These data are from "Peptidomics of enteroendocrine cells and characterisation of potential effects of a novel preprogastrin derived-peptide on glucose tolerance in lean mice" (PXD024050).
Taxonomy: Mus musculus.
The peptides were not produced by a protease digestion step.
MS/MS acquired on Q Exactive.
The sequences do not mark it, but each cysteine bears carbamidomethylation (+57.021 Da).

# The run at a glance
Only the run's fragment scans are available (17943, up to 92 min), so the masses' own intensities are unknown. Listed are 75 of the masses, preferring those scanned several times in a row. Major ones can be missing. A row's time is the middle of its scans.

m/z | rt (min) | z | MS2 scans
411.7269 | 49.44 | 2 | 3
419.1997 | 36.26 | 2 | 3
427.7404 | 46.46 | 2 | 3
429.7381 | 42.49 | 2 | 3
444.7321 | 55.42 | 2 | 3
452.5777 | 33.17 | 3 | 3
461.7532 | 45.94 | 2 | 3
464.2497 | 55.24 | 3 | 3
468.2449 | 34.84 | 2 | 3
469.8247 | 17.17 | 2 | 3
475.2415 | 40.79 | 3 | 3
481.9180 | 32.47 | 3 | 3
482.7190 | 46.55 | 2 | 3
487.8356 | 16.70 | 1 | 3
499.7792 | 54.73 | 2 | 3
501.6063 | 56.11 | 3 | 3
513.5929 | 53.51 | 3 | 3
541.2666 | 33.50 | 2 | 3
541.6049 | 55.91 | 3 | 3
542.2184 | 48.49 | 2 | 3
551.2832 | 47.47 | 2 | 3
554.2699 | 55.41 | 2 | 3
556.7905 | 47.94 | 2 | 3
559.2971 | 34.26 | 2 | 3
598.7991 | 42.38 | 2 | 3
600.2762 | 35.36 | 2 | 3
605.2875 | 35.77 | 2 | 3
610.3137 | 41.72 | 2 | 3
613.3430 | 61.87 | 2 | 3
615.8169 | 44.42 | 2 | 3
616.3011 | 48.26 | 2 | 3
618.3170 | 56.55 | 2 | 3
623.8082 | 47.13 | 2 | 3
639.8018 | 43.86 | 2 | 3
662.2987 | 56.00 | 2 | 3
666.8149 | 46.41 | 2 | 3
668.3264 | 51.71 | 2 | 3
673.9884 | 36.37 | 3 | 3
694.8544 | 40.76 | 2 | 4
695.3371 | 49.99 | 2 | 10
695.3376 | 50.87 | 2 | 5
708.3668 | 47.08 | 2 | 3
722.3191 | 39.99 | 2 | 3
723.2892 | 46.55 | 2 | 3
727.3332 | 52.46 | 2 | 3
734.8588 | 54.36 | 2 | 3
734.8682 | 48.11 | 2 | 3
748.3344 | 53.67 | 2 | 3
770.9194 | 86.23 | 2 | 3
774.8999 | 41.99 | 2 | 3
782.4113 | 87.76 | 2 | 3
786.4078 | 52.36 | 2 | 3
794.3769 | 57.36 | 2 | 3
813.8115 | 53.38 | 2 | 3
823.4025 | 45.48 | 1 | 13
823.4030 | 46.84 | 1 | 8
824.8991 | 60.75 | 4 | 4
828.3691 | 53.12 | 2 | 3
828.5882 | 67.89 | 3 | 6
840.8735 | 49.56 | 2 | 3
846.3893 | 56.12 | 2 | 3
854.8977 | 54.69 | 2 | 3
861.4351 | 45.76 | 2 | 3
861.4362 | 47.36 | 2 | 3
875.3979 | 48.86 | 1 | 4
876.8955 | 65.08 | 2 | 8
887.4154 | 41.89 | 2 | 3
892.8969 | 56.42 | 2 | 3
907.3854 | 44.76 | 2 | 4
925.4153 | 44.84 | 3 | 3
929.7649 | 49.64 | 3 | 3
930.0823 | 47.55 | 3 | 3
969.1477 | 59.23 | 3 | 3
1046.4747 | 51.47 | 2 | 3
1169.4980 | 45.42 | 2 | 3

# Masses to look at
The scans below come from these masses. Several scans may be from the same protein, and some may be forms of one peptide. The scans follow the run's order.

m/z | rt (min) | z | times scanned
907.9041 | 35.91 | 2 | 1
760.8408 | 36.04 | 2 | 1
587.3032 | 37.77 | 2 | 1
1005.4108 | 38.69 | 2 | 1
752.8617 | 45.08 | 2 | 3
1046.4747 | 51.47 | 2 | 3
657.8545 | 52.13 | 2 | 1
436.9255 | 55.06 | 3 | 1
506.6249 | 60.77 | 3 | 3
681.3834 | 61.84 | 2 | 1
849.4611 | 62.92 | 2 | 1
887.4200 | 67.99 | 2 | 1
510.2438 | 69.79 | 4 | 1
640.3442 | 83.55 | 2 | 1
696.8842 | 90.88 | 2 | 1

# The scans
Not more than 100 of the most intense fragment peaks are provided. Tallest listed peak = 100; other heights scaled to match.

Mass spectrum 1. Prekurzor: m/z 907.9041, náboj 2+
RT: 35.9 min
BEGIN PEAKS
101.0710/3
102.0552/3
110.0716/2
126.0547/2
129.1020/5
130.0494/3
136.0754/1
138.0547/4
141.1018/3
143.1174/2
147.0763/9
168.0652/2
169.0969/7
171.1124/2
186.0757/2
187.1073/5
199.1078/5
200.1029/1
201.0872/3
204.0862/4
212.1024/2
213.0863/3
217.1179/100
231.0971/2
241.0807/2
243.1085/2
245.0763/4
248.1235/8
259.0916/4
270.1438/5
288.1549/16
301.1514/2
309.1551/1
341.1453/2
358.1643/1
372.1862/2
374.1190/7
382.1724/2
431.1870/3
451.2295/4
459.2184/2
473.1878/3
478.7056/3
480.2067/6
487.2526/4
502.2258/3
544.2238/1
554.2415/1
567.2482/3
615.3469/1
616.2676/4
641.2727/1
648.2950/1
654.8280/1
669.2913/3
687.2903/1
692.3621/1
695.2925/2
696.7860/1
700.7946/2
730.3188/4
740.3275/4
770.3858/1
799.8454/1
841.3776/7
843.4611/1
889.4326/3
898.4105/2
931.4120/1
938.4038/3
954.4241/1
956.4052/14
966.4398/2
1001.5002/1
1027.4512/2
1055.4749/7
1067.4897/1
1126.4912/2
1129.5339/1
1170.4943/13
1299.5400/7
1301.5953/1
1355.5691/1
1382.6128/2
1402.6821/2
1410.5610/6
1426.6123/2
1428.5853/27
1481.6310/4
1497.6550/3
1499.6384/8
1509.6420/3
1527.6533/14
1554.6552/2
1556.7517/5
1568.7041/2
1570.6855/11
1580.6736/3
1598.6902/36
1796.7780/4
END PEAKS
Best candidate: TDREGGPQDVDEEVAPT
Confidence: confident
Peaks accounted for: 217.1179 y2, 288.1549 y3, 502.2258 b4, 616.2676 b6, 841.3776 b8, 956.4052 b9, 478.7056 b9^2+, 1055.4749 b10, 1170.4943 b11, 1299.5400 b12, 1428.5853 b13, 1527.6533 b14, 1598.6902 b15, 799.8454 b15^2+, 102.0552 y1-18, 199.1078 y2-18, 270.1438 y3-18, 641.2727 b12-18^2+, 1509.6420 b14-18, 1580.6736 b15-18, 1570.6855 a15, 141.1018 int AP-28, 143.1174 int VA-28, 169.0969 int AP, 171.1124 int VA, 212.1024 int GGP, 231.0971 int EE-28, 241.0807 int EE-18, 245.0763 int DE, 259.0916 int EE, 341.1453 int PQD, 374.1190 int DEE, 473.1878 int VDEE, 101.0710 imm(Q)

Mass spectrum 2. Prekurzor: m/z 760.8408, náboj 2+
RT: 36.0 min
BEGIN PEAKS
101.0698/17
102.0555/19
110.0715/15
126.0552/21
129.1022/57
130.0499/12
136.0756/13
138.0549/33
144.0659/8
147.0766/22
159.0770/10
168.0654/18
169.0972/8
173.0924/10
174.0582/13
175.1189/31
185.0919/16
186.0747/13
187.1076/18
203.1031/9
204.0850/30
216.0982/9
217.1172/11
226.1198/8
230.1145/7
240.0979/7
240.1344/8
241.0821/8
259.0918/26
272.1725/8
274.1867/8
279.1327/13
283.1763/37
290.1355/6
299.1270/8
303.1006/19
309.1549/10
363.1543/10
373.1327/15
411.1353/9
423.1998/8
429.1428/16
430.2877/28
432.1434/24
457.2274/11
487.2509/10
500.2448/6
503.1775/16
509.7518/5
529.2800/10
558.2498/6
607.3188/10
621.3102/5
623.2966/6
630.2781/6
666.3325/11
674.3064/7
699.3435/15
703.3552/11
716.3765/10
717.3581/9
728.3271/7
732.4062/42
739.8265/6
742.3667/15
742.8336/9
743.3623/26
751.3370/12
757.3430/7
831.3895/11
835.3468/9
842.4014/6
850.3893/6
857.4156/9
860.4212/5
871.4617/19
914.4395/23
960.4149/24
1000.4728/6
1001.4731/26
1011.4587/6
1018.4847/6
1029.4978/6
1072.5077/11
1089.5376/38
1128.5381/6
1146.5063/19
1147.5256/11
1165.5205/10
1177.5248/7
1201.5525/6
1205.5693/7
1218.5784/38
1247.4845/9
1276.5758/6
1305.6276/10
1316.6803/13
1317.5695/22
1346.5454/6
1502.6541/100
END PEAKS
Best candidate: [+42.0106]-MEEASGSAGNDRVR
Confidence: confident
Peaks accounted for: 175.1189 y1, 274.1867 y2, 430.2877 y3, 716.3765 y6, 1018.4847 y10, 509.7518 y10^2+, 1089.5376 y11, 1218.5784 y12, 674.3064 y13^2+, 174.0582 b1, 303.1006 b2, 432.1434 b3, 503.1775 b4, 1247.4845 b12, 1346.5454 b13, 699.3435 y6-17, 857.4156 y8-17, 914.4395 y9-17, 457.2274 y9-18^2+, 1000.4728 y10-18, 1001.4731 y10-17, 1072.5077 y11-17, 1201.5525 y12-17, 216.0982 int ASG, 102.0555 imm(E)

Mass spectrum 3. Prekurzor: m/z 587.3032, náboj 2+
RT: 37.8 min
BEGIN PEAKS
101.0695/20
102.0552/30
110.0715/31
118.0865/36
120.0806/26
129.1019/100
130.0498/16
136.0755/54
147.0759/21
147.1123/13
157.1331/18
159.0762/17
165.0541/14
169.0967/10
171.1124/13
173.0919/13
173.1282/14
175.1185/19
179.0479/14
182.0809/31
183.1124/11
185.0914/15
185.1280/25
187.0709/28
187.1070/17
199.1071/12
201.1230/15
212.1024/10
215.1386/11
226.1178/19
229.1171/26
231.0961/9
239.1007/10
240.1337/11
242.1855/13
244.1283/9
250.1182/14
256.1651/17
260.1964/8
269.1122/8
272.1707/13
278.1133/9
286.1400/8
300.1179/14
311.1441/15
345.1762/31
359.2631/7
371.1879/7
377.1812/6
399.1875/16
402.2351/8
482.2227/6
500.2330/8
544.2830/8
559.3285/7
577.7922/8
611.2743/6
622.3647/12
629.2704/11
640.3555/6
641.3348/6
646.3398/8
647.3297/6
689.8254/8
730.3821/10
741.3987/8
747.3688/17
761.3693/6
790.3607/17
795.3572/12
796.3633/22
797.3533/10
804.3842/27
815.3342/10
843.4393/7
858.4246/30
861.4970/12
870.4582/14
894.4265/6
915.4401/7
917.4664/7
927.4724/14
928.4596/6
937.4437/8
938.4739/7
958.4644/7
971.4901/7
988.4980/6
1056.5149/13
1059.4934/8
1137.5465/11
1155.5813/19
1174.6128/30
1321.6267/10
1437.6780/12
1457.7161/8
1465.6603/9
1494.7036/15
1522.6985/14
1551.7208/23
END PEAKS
Best candidate: KLPSDVTEGEV
Confidence: fairly confident
Peaks accounted for: 118.0865 y1, 242.1855 b2, 640.3555 b6, 870.4582 b8, 927.4724 b9, 1056.5149 b10, 229.1171 y2-18, 286.1400 y3-18, 622.3647 b6-18, 102.0552 imm(E)

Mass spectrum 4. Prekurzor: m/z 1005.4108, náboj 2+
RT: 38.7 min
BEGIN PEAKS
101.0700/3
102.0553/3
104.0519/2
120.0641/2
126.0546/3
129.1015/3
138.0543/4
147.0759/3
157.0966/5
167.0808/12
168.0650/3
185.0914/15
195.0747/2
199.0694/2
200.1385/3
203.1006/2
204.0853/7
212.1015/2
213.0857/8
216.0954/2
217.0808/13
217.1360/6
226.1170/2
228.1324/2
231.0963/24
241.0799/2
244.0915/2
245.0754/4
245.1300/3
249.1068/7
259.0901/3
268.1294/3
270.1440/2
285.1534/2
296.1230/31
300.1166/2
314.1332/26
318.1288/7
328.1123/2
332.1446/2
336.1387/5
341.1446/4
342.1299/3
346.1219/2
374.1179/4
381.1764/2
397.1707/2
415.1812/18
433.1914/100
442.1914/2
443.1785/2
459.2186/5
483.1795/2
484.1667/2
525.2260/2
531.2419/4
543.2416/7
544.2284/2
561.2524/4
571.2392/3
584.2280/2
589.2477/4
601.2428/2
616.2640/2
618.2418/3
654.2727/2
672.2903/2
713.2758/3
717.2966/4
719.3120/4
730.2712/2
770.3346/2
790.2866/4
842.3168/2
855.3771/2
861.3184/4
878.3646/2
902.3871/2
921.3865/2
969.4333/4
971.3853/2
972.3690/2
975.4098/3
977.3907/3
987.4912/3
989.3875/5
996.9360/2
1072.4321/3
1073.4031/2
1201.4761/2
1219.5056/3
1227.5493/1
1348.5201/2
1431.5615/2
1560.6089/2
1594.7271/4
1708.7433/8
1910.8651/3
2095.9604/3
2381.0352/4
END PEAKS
Best candidate: MLDEEGDAQTEETQPSET
Confidence: confident
Peaks accounted for: 120.0641 y1, 249.1068 y2, 336.1387 y3, 433.1914 y4, 561.2524 y5, 245.1300 b2, 618.2418 b5, 790.2866 b7, 861.3184 b8, 989.3875 b9, 1348.5201 b12, 102.0553 y1-18, 231.0963 y2-18, 318.1288 y3-18, 415.1812 y4-18, 543.2416 y5-18, 544.2284 y5-17, 902.3871 y8-18, 971.3853 b9-18, 972.3690 b9-17, 1072.4321 b10-18, 1073.4031 b10-17, 1201.4761 b11-18, 1431.5615 b13-18, 1560.6089 b14-17, 217.1360 a2, 157.0966 int PS-28, 167.0808 int PS-18, 185.0914 int PS, 199.0694 int SE-18, 217.0808 int SE, 226.1170 int QP, 241.0799 int EE-18, 244.0915 int GDA, 245.0754 int DE, 259.0901 int EE, 296.1230 int PSE-18, 314.1332 int PSE, 374.1179 int DEE, 442.1914 int QPSE, 101.0700 imm(Q), 104.0519 imm(M)

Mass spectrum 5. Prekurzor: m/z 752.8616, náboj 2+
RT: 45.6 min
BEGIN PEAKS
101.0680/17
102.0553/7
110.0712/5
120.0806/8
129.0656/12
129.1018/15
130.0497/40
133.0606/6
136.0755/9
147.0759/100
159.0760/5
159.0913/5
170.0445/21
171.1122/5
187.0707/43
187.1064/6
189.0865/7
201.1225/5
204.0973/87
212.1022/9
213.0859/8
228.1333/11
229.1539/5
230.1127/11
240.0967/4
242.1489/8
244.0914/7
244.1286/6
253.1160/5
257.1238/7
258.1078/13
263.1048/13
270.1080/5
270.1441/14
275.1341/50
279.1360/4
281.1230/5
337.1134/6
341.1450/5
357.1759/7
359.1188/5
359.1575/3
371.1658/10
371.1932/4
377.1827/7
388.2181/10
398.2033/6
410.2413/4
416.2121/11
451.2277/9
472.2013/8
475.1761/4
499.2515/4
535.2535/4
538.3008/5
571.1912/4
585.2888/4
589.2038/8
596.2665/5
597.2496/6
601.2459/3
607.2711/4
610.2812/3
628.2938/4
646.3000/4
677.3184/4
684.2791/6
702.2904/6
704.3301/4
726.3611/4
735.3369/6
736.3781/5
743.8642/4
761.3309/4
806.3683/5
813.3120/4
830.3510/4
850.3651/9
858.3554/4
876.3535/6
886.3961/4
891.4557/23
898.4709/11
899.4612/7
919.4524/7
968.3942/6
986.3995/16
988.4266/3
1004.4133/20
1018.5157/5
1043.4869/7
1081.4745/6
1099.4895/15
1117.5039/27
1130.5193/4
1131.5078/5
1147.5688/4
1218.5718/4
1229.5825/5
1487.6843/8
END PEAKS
Best candidate: TSVQTEDDQLIAGQ
Confidence: confident
Peaks accounted for: 147.0759 y1, 204.0973 y2, 275.1341 y3, 388.2181 y4, 189.0865 b2, 416.2121 b4, 646.3000 b6, 761.3309 b7, 876.3535 b8, 1004.4133 b9, 1117.5039 b10, 129.0656 y1-18, 130.0497 y1-17, 187.0707 y2-17, 257.1238 y3-18, 258.1078 y3-17, 371.1932 y4-17, 270.1441 b3-18, 398.2033 b4-18, 499.2515 b5-18, 628.2938 b6-18, 986.3995 b9-18, 1099.4895 b10-18, 187.1064 int SV, 212.1022 int QT-18, 228.1333 int VQ, 230.1127 int QT, 242.1489 int QL, 244.0914 int DQ, 341.1450 int QTE-18, 357.1759 int DQL, 359.1188 int DDQ, 359.1575 int QTE, 472.2013 int DDQL, 102.0553 imm(E)

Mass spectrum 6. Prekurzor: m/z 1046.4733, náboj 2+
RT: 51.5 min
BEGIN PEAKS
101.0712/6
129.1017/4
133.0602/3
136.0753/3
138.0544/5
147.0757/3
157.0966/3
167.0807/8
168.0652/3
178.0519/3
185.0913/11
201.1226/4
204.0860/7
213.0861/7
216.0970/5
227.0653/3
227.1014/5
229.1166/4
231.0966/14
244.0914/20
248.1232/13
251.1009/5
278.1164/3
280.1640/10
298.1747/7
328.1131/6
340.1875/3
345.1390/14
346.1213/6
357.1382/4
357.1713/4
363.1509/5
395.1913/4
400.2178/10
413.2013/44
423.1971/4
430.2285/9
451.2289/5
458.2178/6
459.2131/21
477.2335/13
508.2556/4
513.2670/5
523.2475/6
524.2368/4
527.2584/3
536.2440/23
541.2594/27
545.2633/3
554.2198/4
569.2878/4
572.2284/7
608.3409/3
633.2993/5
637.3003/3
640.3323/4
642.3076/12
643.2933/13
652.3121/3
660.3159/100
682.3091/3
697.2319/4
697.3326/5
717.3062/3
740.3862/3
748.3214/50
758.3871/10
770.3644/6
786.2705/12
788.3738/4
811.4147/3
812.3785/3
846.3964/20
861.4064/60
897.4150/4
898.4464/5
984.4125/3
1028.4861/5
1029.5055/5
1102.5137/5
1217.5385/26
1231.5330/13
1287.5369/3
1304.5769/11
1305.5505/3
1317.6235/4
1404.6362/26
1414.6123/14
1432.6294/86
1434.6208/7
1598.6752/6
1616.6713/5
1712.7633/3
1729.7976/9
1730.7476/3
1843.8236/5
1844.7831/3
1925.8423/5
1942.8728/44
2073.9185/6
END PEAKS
Best candidate: DYTRPDLPSGDSQPSLDQT
Confidence: confident
Peaks accounted for: 248.1232 y2, 363.1509 y3, 660.3159 y6, 788.3738 y7, 1231.5330 y12, 536.2440 b4, 633.2993 b5, 748.3214 b6, 861.4064 b7, 523.2475 b9^2+, 1102.5137 b10, 1217.5385 b11, 1304.5769 b12, 1432.6294 b13, 1729.7976 b16, 231.0966 y2-17, 345.1390 y3-18, 346.1213 y3-17, 458.2178 y4-18, 459.2131 y4-17, 642.3076 y6-18, 643.2933 y6-17, 770.3644 y7-18, 1287.5369 b12-17, 1414.6123 b13-18, 1712.7633 b16-17, 251.1009 a2, 1404.6362 a13, 157.0966 int PS-28, 167.0807 int PS-18, 185.0913 int PS, 201.1226 int SL, 213.0861 int PD, 216.0970 int SQ, 229.1166 int DL, 244.0914 int DQ, 280.1640 int LPS-18, 298.1747 int LPS, 357.1382 int PSGD, 413.2013 int DLPS, 541.2594 int PSLDQ, 572.2284 int PSGDSQ, 101.0712 imm(Q), 136.0753 imm(Y)

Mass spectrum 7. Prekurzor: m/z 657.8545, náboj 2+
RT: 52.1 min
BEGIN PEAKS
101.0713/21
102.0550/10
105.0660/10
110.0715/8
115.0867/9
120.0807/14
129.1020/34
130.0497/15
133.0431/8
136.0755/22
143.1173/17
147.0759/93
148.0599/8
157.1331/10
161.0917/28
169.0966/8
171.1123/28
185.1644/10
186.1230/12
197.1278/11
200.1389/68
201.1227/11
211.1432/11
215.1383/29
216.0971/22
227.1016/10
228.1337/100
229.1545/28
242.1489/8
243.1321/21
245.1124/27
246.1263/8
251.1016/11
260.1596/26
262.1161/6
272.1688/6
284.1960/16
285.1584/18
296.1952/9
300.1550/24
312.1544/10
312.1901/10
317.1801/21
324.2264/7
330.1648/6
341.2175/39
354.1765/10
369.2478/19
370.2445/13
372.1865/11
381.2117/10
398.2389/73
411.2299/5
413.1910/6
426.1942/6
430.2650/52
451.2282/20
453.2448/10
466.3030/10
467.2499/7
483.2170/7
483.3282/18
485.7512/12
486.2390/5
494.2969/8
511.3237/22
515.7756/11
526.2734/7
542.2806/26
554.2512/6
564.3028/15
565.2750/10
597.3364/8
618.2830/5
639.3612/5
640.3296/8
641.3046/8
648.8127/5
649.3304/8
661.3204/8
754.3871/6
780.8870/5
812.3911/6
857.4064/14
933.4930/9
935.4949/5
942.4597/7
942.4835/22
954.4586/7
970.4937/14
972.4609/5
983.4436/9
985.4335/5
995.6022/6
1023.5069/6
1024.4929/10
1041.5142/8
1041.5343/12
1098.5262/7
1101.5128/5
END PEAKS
Best candidate: AVNSVQSGNLALAA
Confidence: fairly confident
Peaks accounted for: 161.0917 y2, 171.1123 b2, 285.1584 b3, 372.1865 b4, 857.4064 b9, 970.4937 b10, 1041.5343 b11, 354.1765 b4-18, 453.2448 b5-18, 143.1173 a2, 101.0713 imm(Q)

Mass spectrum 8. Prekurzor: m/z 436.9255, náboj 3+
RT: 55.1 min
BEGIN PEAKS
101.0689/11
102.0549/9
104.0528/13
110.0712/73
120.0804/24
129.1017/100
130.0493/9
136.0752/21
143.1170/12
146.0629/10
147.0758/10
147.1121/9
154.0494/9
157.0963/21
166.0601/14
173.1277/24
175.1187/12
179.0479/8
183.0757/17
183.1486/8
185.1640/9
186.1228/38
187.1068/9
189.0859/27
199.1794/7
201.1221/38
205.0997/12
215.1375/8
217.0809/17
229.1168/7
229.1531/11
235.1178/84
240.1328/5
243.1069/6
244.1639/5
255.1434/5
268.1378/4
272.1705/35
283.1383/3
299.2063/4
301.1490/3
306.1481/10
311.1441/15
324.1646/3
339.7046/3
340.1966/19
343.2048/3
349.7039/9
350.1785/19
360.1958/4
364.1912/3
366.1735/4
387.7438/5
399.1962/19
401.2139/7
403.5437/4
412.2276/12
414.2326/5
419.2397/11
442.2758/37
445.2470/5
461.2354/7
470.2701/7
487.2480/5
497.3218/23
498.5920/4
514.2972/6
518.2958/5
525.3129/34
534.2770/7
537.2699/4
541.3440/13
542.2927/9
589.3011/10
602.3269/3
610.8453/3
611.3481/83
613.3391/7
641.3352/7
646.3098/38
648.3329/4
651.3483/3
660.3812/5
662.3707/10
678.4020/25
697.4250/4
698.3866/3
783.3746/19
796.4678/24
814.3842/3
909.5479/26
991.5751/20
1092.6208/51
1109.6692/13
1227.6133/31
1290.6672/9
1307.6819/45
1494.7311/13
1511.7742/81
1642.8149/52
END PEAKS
Best candidate: AQTVIGKPIEPR
Confidence: confident
Peaks accounted for: 175.1187 y1, 272.1705 y2, 401.2139 y3, 514.2972 y4, 611.3481 y5, 796.4678 y7, 909.5479 y8, 1109.6692 y10, 301.1490 b3, 255.1434 y2-17, 610.8453 y11-17^2+, 183.0757 b2-17, 283.1383 b3-18, 102.0549 imm(E)

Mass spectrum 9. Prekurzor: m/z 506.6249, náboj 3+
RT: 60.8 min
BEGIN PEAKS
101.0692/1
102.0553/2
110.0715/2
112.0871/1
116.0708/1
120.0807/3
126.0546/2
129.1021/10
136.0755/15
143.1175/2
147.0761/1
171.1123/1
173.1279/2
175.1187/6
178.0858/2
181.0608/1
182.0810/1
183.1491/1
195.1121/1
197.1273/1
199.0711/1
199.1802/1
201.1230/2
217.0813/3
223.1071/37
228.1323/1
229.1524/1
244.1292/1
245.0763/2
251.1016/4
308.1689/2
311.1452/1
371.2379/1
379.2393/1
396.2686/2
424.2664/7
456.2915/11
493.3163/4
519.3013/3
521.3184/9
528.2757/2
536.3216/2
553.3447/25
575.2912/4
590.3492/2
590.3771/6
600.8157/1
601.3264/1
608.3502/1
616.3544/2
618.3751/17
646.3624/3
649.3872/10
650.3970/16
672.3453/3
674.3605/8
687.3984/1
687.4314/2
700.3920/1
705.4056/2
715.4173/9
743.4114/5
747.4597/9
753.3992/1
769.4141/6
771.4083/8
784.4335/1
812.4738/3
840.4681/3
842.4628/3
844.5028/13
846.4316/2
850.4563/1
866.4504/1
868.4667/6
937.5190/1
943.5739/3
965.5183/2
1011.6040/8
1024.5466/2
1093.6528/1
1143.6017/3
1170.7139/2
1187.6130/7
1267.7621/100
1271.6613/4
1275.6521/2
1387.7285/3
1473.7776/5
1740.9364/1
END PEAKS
Best candidate: SYPARVPPPPPIAR
Confidence: confident
Peaks accounted for: 175.1187 y1, 456.2915 y4, 553.3447 y5, 650.3970 y6, 844.5028 y8, 943.5739 y9, 1170.7139 y11, 1267.7621 y12, 251.1016 b2, 575.2912 b5, 674.3605 b6, 771.4083 b7, 868.4667 b8, 965.5183 b9, 536.3216 y5-17, 753.3992 b7-18, 850.4563 b8-18, 223.1071 a2, 646.3624 a6, 840.4681 a8, 937.5190 a9, 195.1121 int PP, 197.1273 int VP, 424.2664 int PARV, 521.3184 int PARVP, 618.3751 int PARVPP, 112.0871 imm(R-17), 136.0755 imm(Y)

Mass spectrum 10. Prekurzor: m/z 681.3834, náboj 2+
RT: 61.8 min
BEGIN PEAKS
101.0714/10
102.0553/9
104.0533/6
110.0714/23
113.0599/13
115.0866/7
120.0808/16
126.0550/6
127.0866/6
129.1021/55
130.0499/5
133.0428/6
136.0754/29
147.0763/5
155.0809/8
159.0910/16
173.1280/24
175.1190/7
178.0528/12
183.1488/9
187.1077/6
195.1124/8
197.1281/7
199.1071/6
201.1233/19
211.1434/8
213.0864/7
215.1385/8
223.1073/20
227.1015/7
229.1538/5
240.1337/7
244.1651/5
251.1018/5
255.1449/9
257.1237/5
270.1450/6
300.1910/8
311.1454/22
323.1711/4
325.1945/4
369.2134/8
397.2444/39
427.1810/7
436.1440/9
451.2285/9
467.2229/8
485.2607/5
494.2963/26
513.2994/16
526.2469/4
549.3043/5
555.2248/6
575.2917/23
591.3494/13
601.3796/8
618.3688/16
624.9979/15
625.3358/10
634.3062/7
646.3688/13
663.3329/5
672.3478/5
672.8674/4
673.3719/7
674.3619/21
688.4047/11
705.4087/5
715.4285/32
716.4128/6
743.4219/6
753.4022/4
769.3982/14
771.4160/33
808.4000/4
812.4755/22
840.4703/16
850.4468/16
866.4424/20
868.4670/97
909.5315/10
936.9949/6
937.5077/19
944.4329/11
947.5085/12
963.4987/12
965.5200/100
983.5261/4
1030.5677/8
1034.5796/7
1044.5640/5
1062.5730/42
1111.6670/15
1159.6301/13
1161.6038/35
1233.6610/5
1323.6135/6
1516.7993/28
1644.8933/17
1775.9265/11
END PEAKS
Against scan 9, the neutral mass is about 156.10 Da lighter. Shared peaks include that scan's b2, b5, b6, b7, b8 and b9. Shifted by that mass: that scan's y4 to 300.1910 (y3 here), y5 to 397.2444 (y4 here), y6 to 494.2963 (y5 here), y8 to 688.4047 (y7 here), y12 to 1111.6670 (y11 here).
Best candidate: SYPARVPPPPPIA
Confidence: confident
Peaks accounted for: 300.1910 y3, 397.2444 y4, 494.2963 y5, 591.3494 y6, 688.4047 y7, 1111.6670 y11, 251.1018 b2, 575.2917 b5, 674.3619 b6, 771.4160 b7, 868.4670 b8, 965.5200 b9, 1062.5730 b10, 1159.6301 b11, 753.4022 b7-18, 850.4468 b8-18, 947.5085 b9-18, 1044.5640 b10-18, 223.1073 a2, 646.3688 a6, 743.4219 a7, 840.4703 a8, 1034.5796 a10, 672.8674 precursor-17^2+, 618.3688 int PARVPP, 136.0754 imm(Y), 673.3719 precursor-17^2+ M+1

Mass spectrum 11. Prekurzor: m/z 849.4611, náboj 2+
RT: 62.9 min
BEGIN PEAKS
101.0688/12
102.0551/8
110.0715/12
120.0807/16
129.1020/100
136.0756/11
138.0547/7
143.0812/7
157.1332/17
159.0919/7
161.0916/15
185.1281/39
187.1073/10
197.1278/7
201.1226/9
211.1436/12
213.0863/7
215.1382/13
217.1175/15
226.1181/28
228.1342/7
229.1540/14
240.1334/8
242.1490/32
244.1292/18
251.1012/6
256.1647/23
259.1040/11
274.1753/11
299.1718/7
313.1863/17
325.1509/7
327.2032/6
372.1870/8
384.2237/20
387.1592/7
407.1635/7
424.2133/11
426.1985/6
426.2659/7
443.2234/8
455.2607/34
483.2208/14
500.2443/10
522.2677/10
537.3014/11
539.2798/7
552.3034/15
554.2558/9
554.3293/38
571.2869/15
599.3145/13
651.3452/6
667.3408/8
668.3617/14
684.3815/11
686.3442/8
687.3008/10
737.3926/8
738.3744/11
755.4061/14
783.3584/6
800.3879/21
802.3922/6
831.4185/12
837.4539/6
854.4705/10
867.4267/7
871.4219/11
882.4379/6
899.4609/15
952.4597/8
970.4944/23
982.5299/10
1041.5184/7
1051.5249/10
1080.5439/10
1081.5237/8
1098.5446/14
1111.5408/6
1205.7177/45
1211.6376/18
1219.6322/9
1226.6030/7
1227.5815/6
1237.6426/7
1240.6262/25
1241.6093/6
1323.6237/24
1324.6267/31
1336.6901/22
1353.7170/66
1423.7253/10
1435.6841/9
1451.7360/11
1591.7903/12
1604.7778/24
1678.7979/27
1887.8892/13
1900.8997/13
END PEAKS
Against scan 7, the neutral mass is about 383.21 Da heavier. Recurring here: that scan's y2. Shifted by that mass: that scan's b2 to 554.3293 (b6 here), b4 to 755.4061 (b8 here), b9 to 1240.6262 (b13 here), b10 to 1353.7170 (b14 here).
Best candidate: AALQAVNSVQSGNLALAA
Confidence: confident
Peaks accounted for: 161.0916 y2, 274.1753 y3, 143.0812 b2, 256.1647 b3, 384.2237 b4, 455.2607 b5, 554.3293 b6, 755.4061 b8, 854.4705 b9, 982.5299 b10, 1240.6262 b13, 1353.7170 b14, 327.2032 y4-18, 537.3014 b6-17, 651.3452 b7-17, 737.3926 b8-18, 738.3744 b8-17, 1336.6901 b14-17, 259.1040 int SGN, 299.1718 int QAV, 313.1863 int ALQ, 372.1870 int AVNS, 387.1592 int QSGN

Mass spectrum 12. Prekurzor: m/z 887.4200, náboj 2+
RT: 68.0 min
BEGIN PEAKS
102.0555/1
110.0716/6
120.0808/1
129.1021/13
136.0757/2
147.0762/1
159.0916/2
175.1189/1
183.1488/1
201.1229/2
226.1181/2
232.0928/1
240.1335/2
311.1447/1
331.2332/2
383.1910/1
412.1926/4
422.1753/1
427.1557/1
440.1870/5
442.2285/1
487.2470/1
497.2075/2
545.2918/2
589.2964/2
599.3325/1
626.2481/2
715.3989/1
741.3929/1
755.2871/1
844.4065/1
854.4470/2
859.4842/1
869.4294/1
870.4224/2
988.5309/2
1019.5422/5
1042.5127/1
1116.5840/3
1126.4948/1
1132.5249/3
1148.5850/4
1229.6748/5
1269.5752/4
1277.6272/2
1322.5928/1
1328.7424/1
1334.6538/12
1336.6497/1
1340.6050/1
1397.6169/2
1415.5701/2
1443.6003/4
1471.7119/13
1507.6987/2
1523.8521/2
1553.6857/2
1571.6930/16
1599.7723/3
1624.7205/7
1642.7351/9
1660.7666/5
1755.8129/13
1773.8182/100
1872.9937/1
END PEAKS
Best candidate: SSGAHGEEGSARMWKAL
Confidence: confident
Peaks accounted for: 331.2332 y3, 1019.5422 y9, 1148.5850 y10, 1277.6272 y11, 1334.6538 y12, 1471.7119 y13, 1599.7723 y15, 232.0928 b3, 440.1870 b5, 497.2075 b6, 626.2481 b7, 755.2871 b8, 1126.4948 b12, 1443.6003 b14, 1571.6930 b15, 1642.7351 b16, 422.1753 b5-18, 1553.6857 b15-18, 1624.7205 b16-18, 147.0762 a2, 412.1926 a5, 1773.8182 precursor, 102.0555 imm(E), 110.0716 imm(H), 159.0916 imm(W)

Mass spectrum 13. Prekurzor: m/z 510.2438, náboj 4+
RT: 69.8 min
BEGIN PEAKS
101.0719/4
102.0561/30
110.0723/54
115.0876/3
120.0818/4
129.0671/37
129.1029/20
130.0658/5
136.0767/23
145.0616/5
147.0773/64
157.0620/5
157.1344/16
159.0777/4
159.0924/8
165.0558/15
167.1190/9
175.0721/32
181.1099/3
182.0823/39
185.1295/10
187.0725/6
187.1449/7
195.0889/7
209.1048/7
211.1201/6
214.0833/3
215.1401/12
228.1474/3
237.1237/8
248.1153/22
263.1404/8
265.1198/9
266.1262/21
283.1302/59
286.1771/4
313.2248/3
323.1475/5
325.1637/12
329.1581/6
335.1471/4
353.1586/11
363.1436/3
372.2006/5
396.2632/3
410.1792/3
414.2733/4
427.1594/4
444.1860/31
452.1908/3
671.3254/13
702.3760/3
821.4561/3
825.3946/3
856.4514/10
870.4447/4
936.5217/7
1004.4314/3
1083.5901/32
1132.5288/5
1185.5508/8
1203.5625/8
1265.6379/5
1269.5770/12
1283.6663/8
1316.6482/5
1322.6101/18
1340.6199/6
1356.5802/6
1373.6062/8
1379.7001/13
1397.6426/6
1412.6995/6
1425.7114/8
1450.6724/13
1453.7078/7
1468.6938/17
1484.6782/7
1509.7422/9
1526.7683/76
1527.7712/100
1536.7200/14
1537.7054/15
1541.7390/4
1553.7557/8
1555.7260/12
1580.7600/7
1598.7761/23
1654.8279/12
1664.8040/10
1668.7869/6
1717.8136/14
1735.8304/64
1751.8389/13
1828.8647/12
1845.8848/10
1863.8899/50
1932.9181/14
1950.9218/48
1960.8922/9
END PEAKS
Compared with scan 12, this peptide measures about 264.12 Da heavier. Shifted by that mass: scan 12's y9 to 1283.6663 (y11 here), y10 to 1412.6995 (y12 here), y11 to 1541.7390 (y13 here), y12 to 1598.7761 (y14 here), y13 to 1735.8304 (y15 here).
Best candidate: SSGAHGEEGSARMWKALTY
Confidence: confident
Peaks accounted for: 182.0823 y1, 283.1302 y2, 1283.6663 y11, 1412.6995 y12, 1541.7390 y13, 1598.7761 y14, 1735.8304 y15, 1863.8899 y17, 1950.9218 y18, 175.0721 b2, 265.1198 y2-18, 1580.7600 y14-18, 1717.8136 y15-18, 1845.8848 y17-18, 1932.9181 y18-18, 157.0620 b2-18, 214.0833 b3-18, 147.0773 a2, 266.1262 int GAH, 286.1771 int ALT, 313.2248 int KAL, 323.1475 int GAHG, 353.1586 int SGAH, 372.2006 int GSAR, 414.2733 int KALT, 102.0561 imm(E), 110.0723 imm(H), 136.0767 imm(Y), 159.0924 imm(W)

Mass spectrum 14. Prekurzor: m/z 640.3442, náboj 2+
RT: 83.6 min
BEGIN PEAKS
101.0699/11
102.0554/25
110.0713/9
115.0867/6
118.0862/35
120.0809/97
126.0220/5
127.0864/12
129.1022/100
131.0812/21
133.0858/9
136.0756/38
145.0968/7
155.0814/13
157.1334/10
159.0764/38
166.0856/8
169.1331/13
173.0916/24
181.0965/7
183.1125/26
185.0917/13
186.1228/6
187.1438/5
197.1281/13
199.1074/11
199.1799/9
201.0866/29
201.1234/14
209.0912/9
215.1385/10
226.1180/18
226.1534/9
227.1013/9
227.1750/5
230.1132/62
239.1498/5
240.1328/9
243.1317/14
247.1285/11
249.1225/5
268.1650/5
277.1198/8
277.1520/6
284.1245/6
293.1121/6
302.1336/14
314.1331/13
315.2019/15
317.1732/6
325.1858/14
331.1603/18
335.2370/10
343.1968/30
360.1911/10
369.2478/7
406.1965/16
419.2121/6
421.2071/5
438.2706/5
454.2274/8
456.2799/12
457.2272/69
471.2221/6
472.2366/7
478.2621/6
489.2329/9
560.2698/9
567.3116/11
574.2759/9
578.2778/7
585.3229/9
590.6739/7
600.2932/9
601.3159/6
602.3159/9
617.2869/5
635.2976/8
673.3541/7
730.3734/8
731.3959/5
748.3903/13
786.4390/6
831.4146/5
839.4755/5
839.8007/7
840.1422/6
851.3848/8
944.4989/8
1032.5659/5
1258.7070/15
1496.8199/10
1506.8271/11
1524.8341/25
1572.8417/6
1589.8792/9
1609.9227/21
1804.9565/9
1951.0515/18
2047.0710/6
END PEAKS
Best candidate: SAAILEYLTAEV
Confidence: confident
Peaks accounted for: 118.0862 y1, 247.1285 y2, 419.2121 y4, 159.0764 b2, 230.1132 b3, 343.1968 b4, 456.2799 b5, 585.3229 b6, 748.3903 b7, 1032.5659 y9-18, 325.1858 b4-18, 438.2706 b5-18, 567.3116 b6-18, 730.3734 b7-18, 944.4989 b9-18, 131.0812 a2, 315.2019 a4, 284.1245 int TAE-18, 302.1336 int TAE, 369.2478 int AAIL, 406.1965 int LEY, 102.0554 imm(E), 136.0756 imm(Y)

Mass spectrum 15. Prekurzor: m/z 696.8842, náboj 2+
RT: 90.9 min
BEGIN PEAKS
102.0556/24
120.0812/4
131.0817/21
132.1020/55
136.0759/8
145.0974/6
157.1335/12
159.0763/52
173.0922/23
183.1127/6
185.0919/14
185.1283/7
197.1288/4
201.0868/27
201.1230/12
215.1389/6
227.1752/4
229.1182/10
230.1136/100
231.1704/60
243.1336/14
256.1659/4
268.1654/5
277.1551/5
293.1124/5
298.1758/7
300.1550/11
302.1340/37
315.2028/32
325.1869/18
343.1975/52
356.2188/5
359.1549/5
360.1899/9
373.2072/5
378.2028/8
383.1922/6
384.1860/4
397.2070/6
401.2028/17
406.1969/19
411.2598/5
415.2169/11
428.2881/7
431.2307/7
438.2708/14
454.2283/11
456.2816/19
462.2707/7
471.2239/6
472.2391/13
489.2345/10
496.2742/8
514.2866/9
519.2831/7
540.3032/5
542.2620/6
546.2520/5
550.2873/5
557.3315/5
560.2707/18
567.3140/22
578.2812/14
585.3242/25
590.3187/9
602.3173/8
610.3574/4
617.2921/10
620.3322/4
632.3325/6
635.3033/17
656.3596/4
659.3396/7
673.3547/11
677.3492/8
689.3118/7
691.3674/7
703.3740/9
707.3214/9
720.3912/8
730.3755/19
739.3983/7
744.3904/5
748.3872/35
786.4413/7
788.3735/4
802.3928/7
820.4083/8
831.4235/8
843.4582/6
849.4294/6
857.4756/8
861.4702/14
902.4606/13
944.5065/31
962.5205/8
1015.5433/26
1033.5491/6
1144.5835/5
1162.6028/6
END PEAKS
Compared with scan 14, this peptide measures about 113.08 Da heavier. Recurring here: scan 14's b2, b3, b4, b5, b6 and b7. Moved by the same mass: that scan's y1 to 231.1704 (y2 here).
Best candidate: SAAILEYLTAEVL
Confidence: confident
Peaks accounted for: 132.1020 y1, 231.1704 y2, 159.0763 b2, 230.1136 b3, 343.1975 b4, 456.2816 b5, 585.3242 b6, 748.3872 b7, 861.4702 b8, 962.5205 b9, 1033.5491 b10, 1162.6028 b11, 514.2866 y5-18, 325.1869 b4-18, 438.2708 b5-18, 567.3140 b6-18, 730.3755 b7-18, 843.4582 b8-18, 944.5065 b9-18, 1015.5433 b10-18, 1144.5835 b11-18, 131.0817 a2, 315.2028 a4, 428.2881 a5, 557.3315 a6, 720.3912 a7, 145.0974 int TA-28, 157.1335 int AI-28, 173.0922 int TA, 185.1283 int AI, 197.1288 int LT-18, 201.0868 int AE, 201.1230 int EV-28, 215.1389 int LT, 227.1752 int IL, 229.1182 int EV, 243.1336 int LE, 256.1659 int AAI, 277.1551 int YL, 293.1124 int EY, 300.1550 int AEV, 302.1340 int TAE, 356.2188 int ILE, 360.1899 int YLT-18, 378.2028 int YLT, 401.2028 int TAEV, 406.1969 int LEY, 415.2169 int LTAE, 519.2831 int ILEY, 102.0556 imm(E), 136.0759 imm(Y)

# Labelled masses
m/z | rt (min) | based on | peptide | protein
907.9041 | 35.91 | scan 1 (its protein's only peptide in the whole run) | TDREGGPQDVDEEVAPT | Tjp3 (rests on one peptide)
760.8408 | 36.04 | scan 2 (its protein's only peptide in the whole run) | [+42.0106]-MEEASGSAGNDRVR | Vamp8 (rests on one peptide)
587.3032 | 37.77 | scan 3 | KLPSDVTEGEV | Ptbp1
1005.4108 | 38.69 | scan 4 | MLDEEGDAQTEETQPSET | Eif2s2
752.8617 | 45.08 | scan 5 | TSVQTEDDQLIAGQ | Ctnna1 (or a close relative)
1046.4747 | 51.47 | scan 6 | DYTRPDLPSGDSQPSLDQT | Ptbp1
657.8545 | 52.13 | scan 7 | AVNSVQSGNLALAA | Ptbp1
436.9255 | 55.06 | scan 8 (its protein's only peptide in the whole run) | AQTVIGKPIEPR | Ehhadh (rests on one peptide)
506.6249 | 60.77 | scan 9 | SYPARVPPPPPIAR | Hnrnpc
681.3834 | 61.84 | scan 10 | SYPARVPPPPPIA | Hnrnpc
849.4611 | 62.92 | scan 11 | AALQAVNSVQSGNLALAA | Ptbp1
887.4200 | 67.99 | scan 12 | SSGAHGEEGSARMWKAL | Cox6a1
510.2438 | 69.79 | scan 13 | SSGAHGEEGSARMWKALTY | Cox6a1
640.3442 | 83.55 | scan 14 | SAAILEYLTAEV | H2az1 (or a close relative)
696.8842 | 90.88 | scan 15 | SAAILEYLTAEVL | H2az1 (or a close relative)

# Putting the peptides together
- Scans 3, 6, 7 and 11: 4 peptides of Polypyrimidine tract-binding protein 1 (Ptbp1, P17225). These scans cover residues 64-74, 148-165 and 273-291 of its 555 residues.
- Scans 9 and 10: 2 peptides of Heterogeneous nuclear ribonucleoproteins C1/C2 (Hnrnpc, Q9Z204). These scans cover residues 138-151 of its 313 residues.
- Scans 12 and 13: 2 peptides of Cytochrome c oxidase subunit 6A1, mitochondrial (Cox6a1, P43024). These scans cover residues 27-45 of its 111 residues.
- Scans 14 and 15: 2 peptides of Histone H2A.Z (H2az1, P0C0S6). These scans cover residues 55-67 of its 128 residues. Each could also come from a close relative.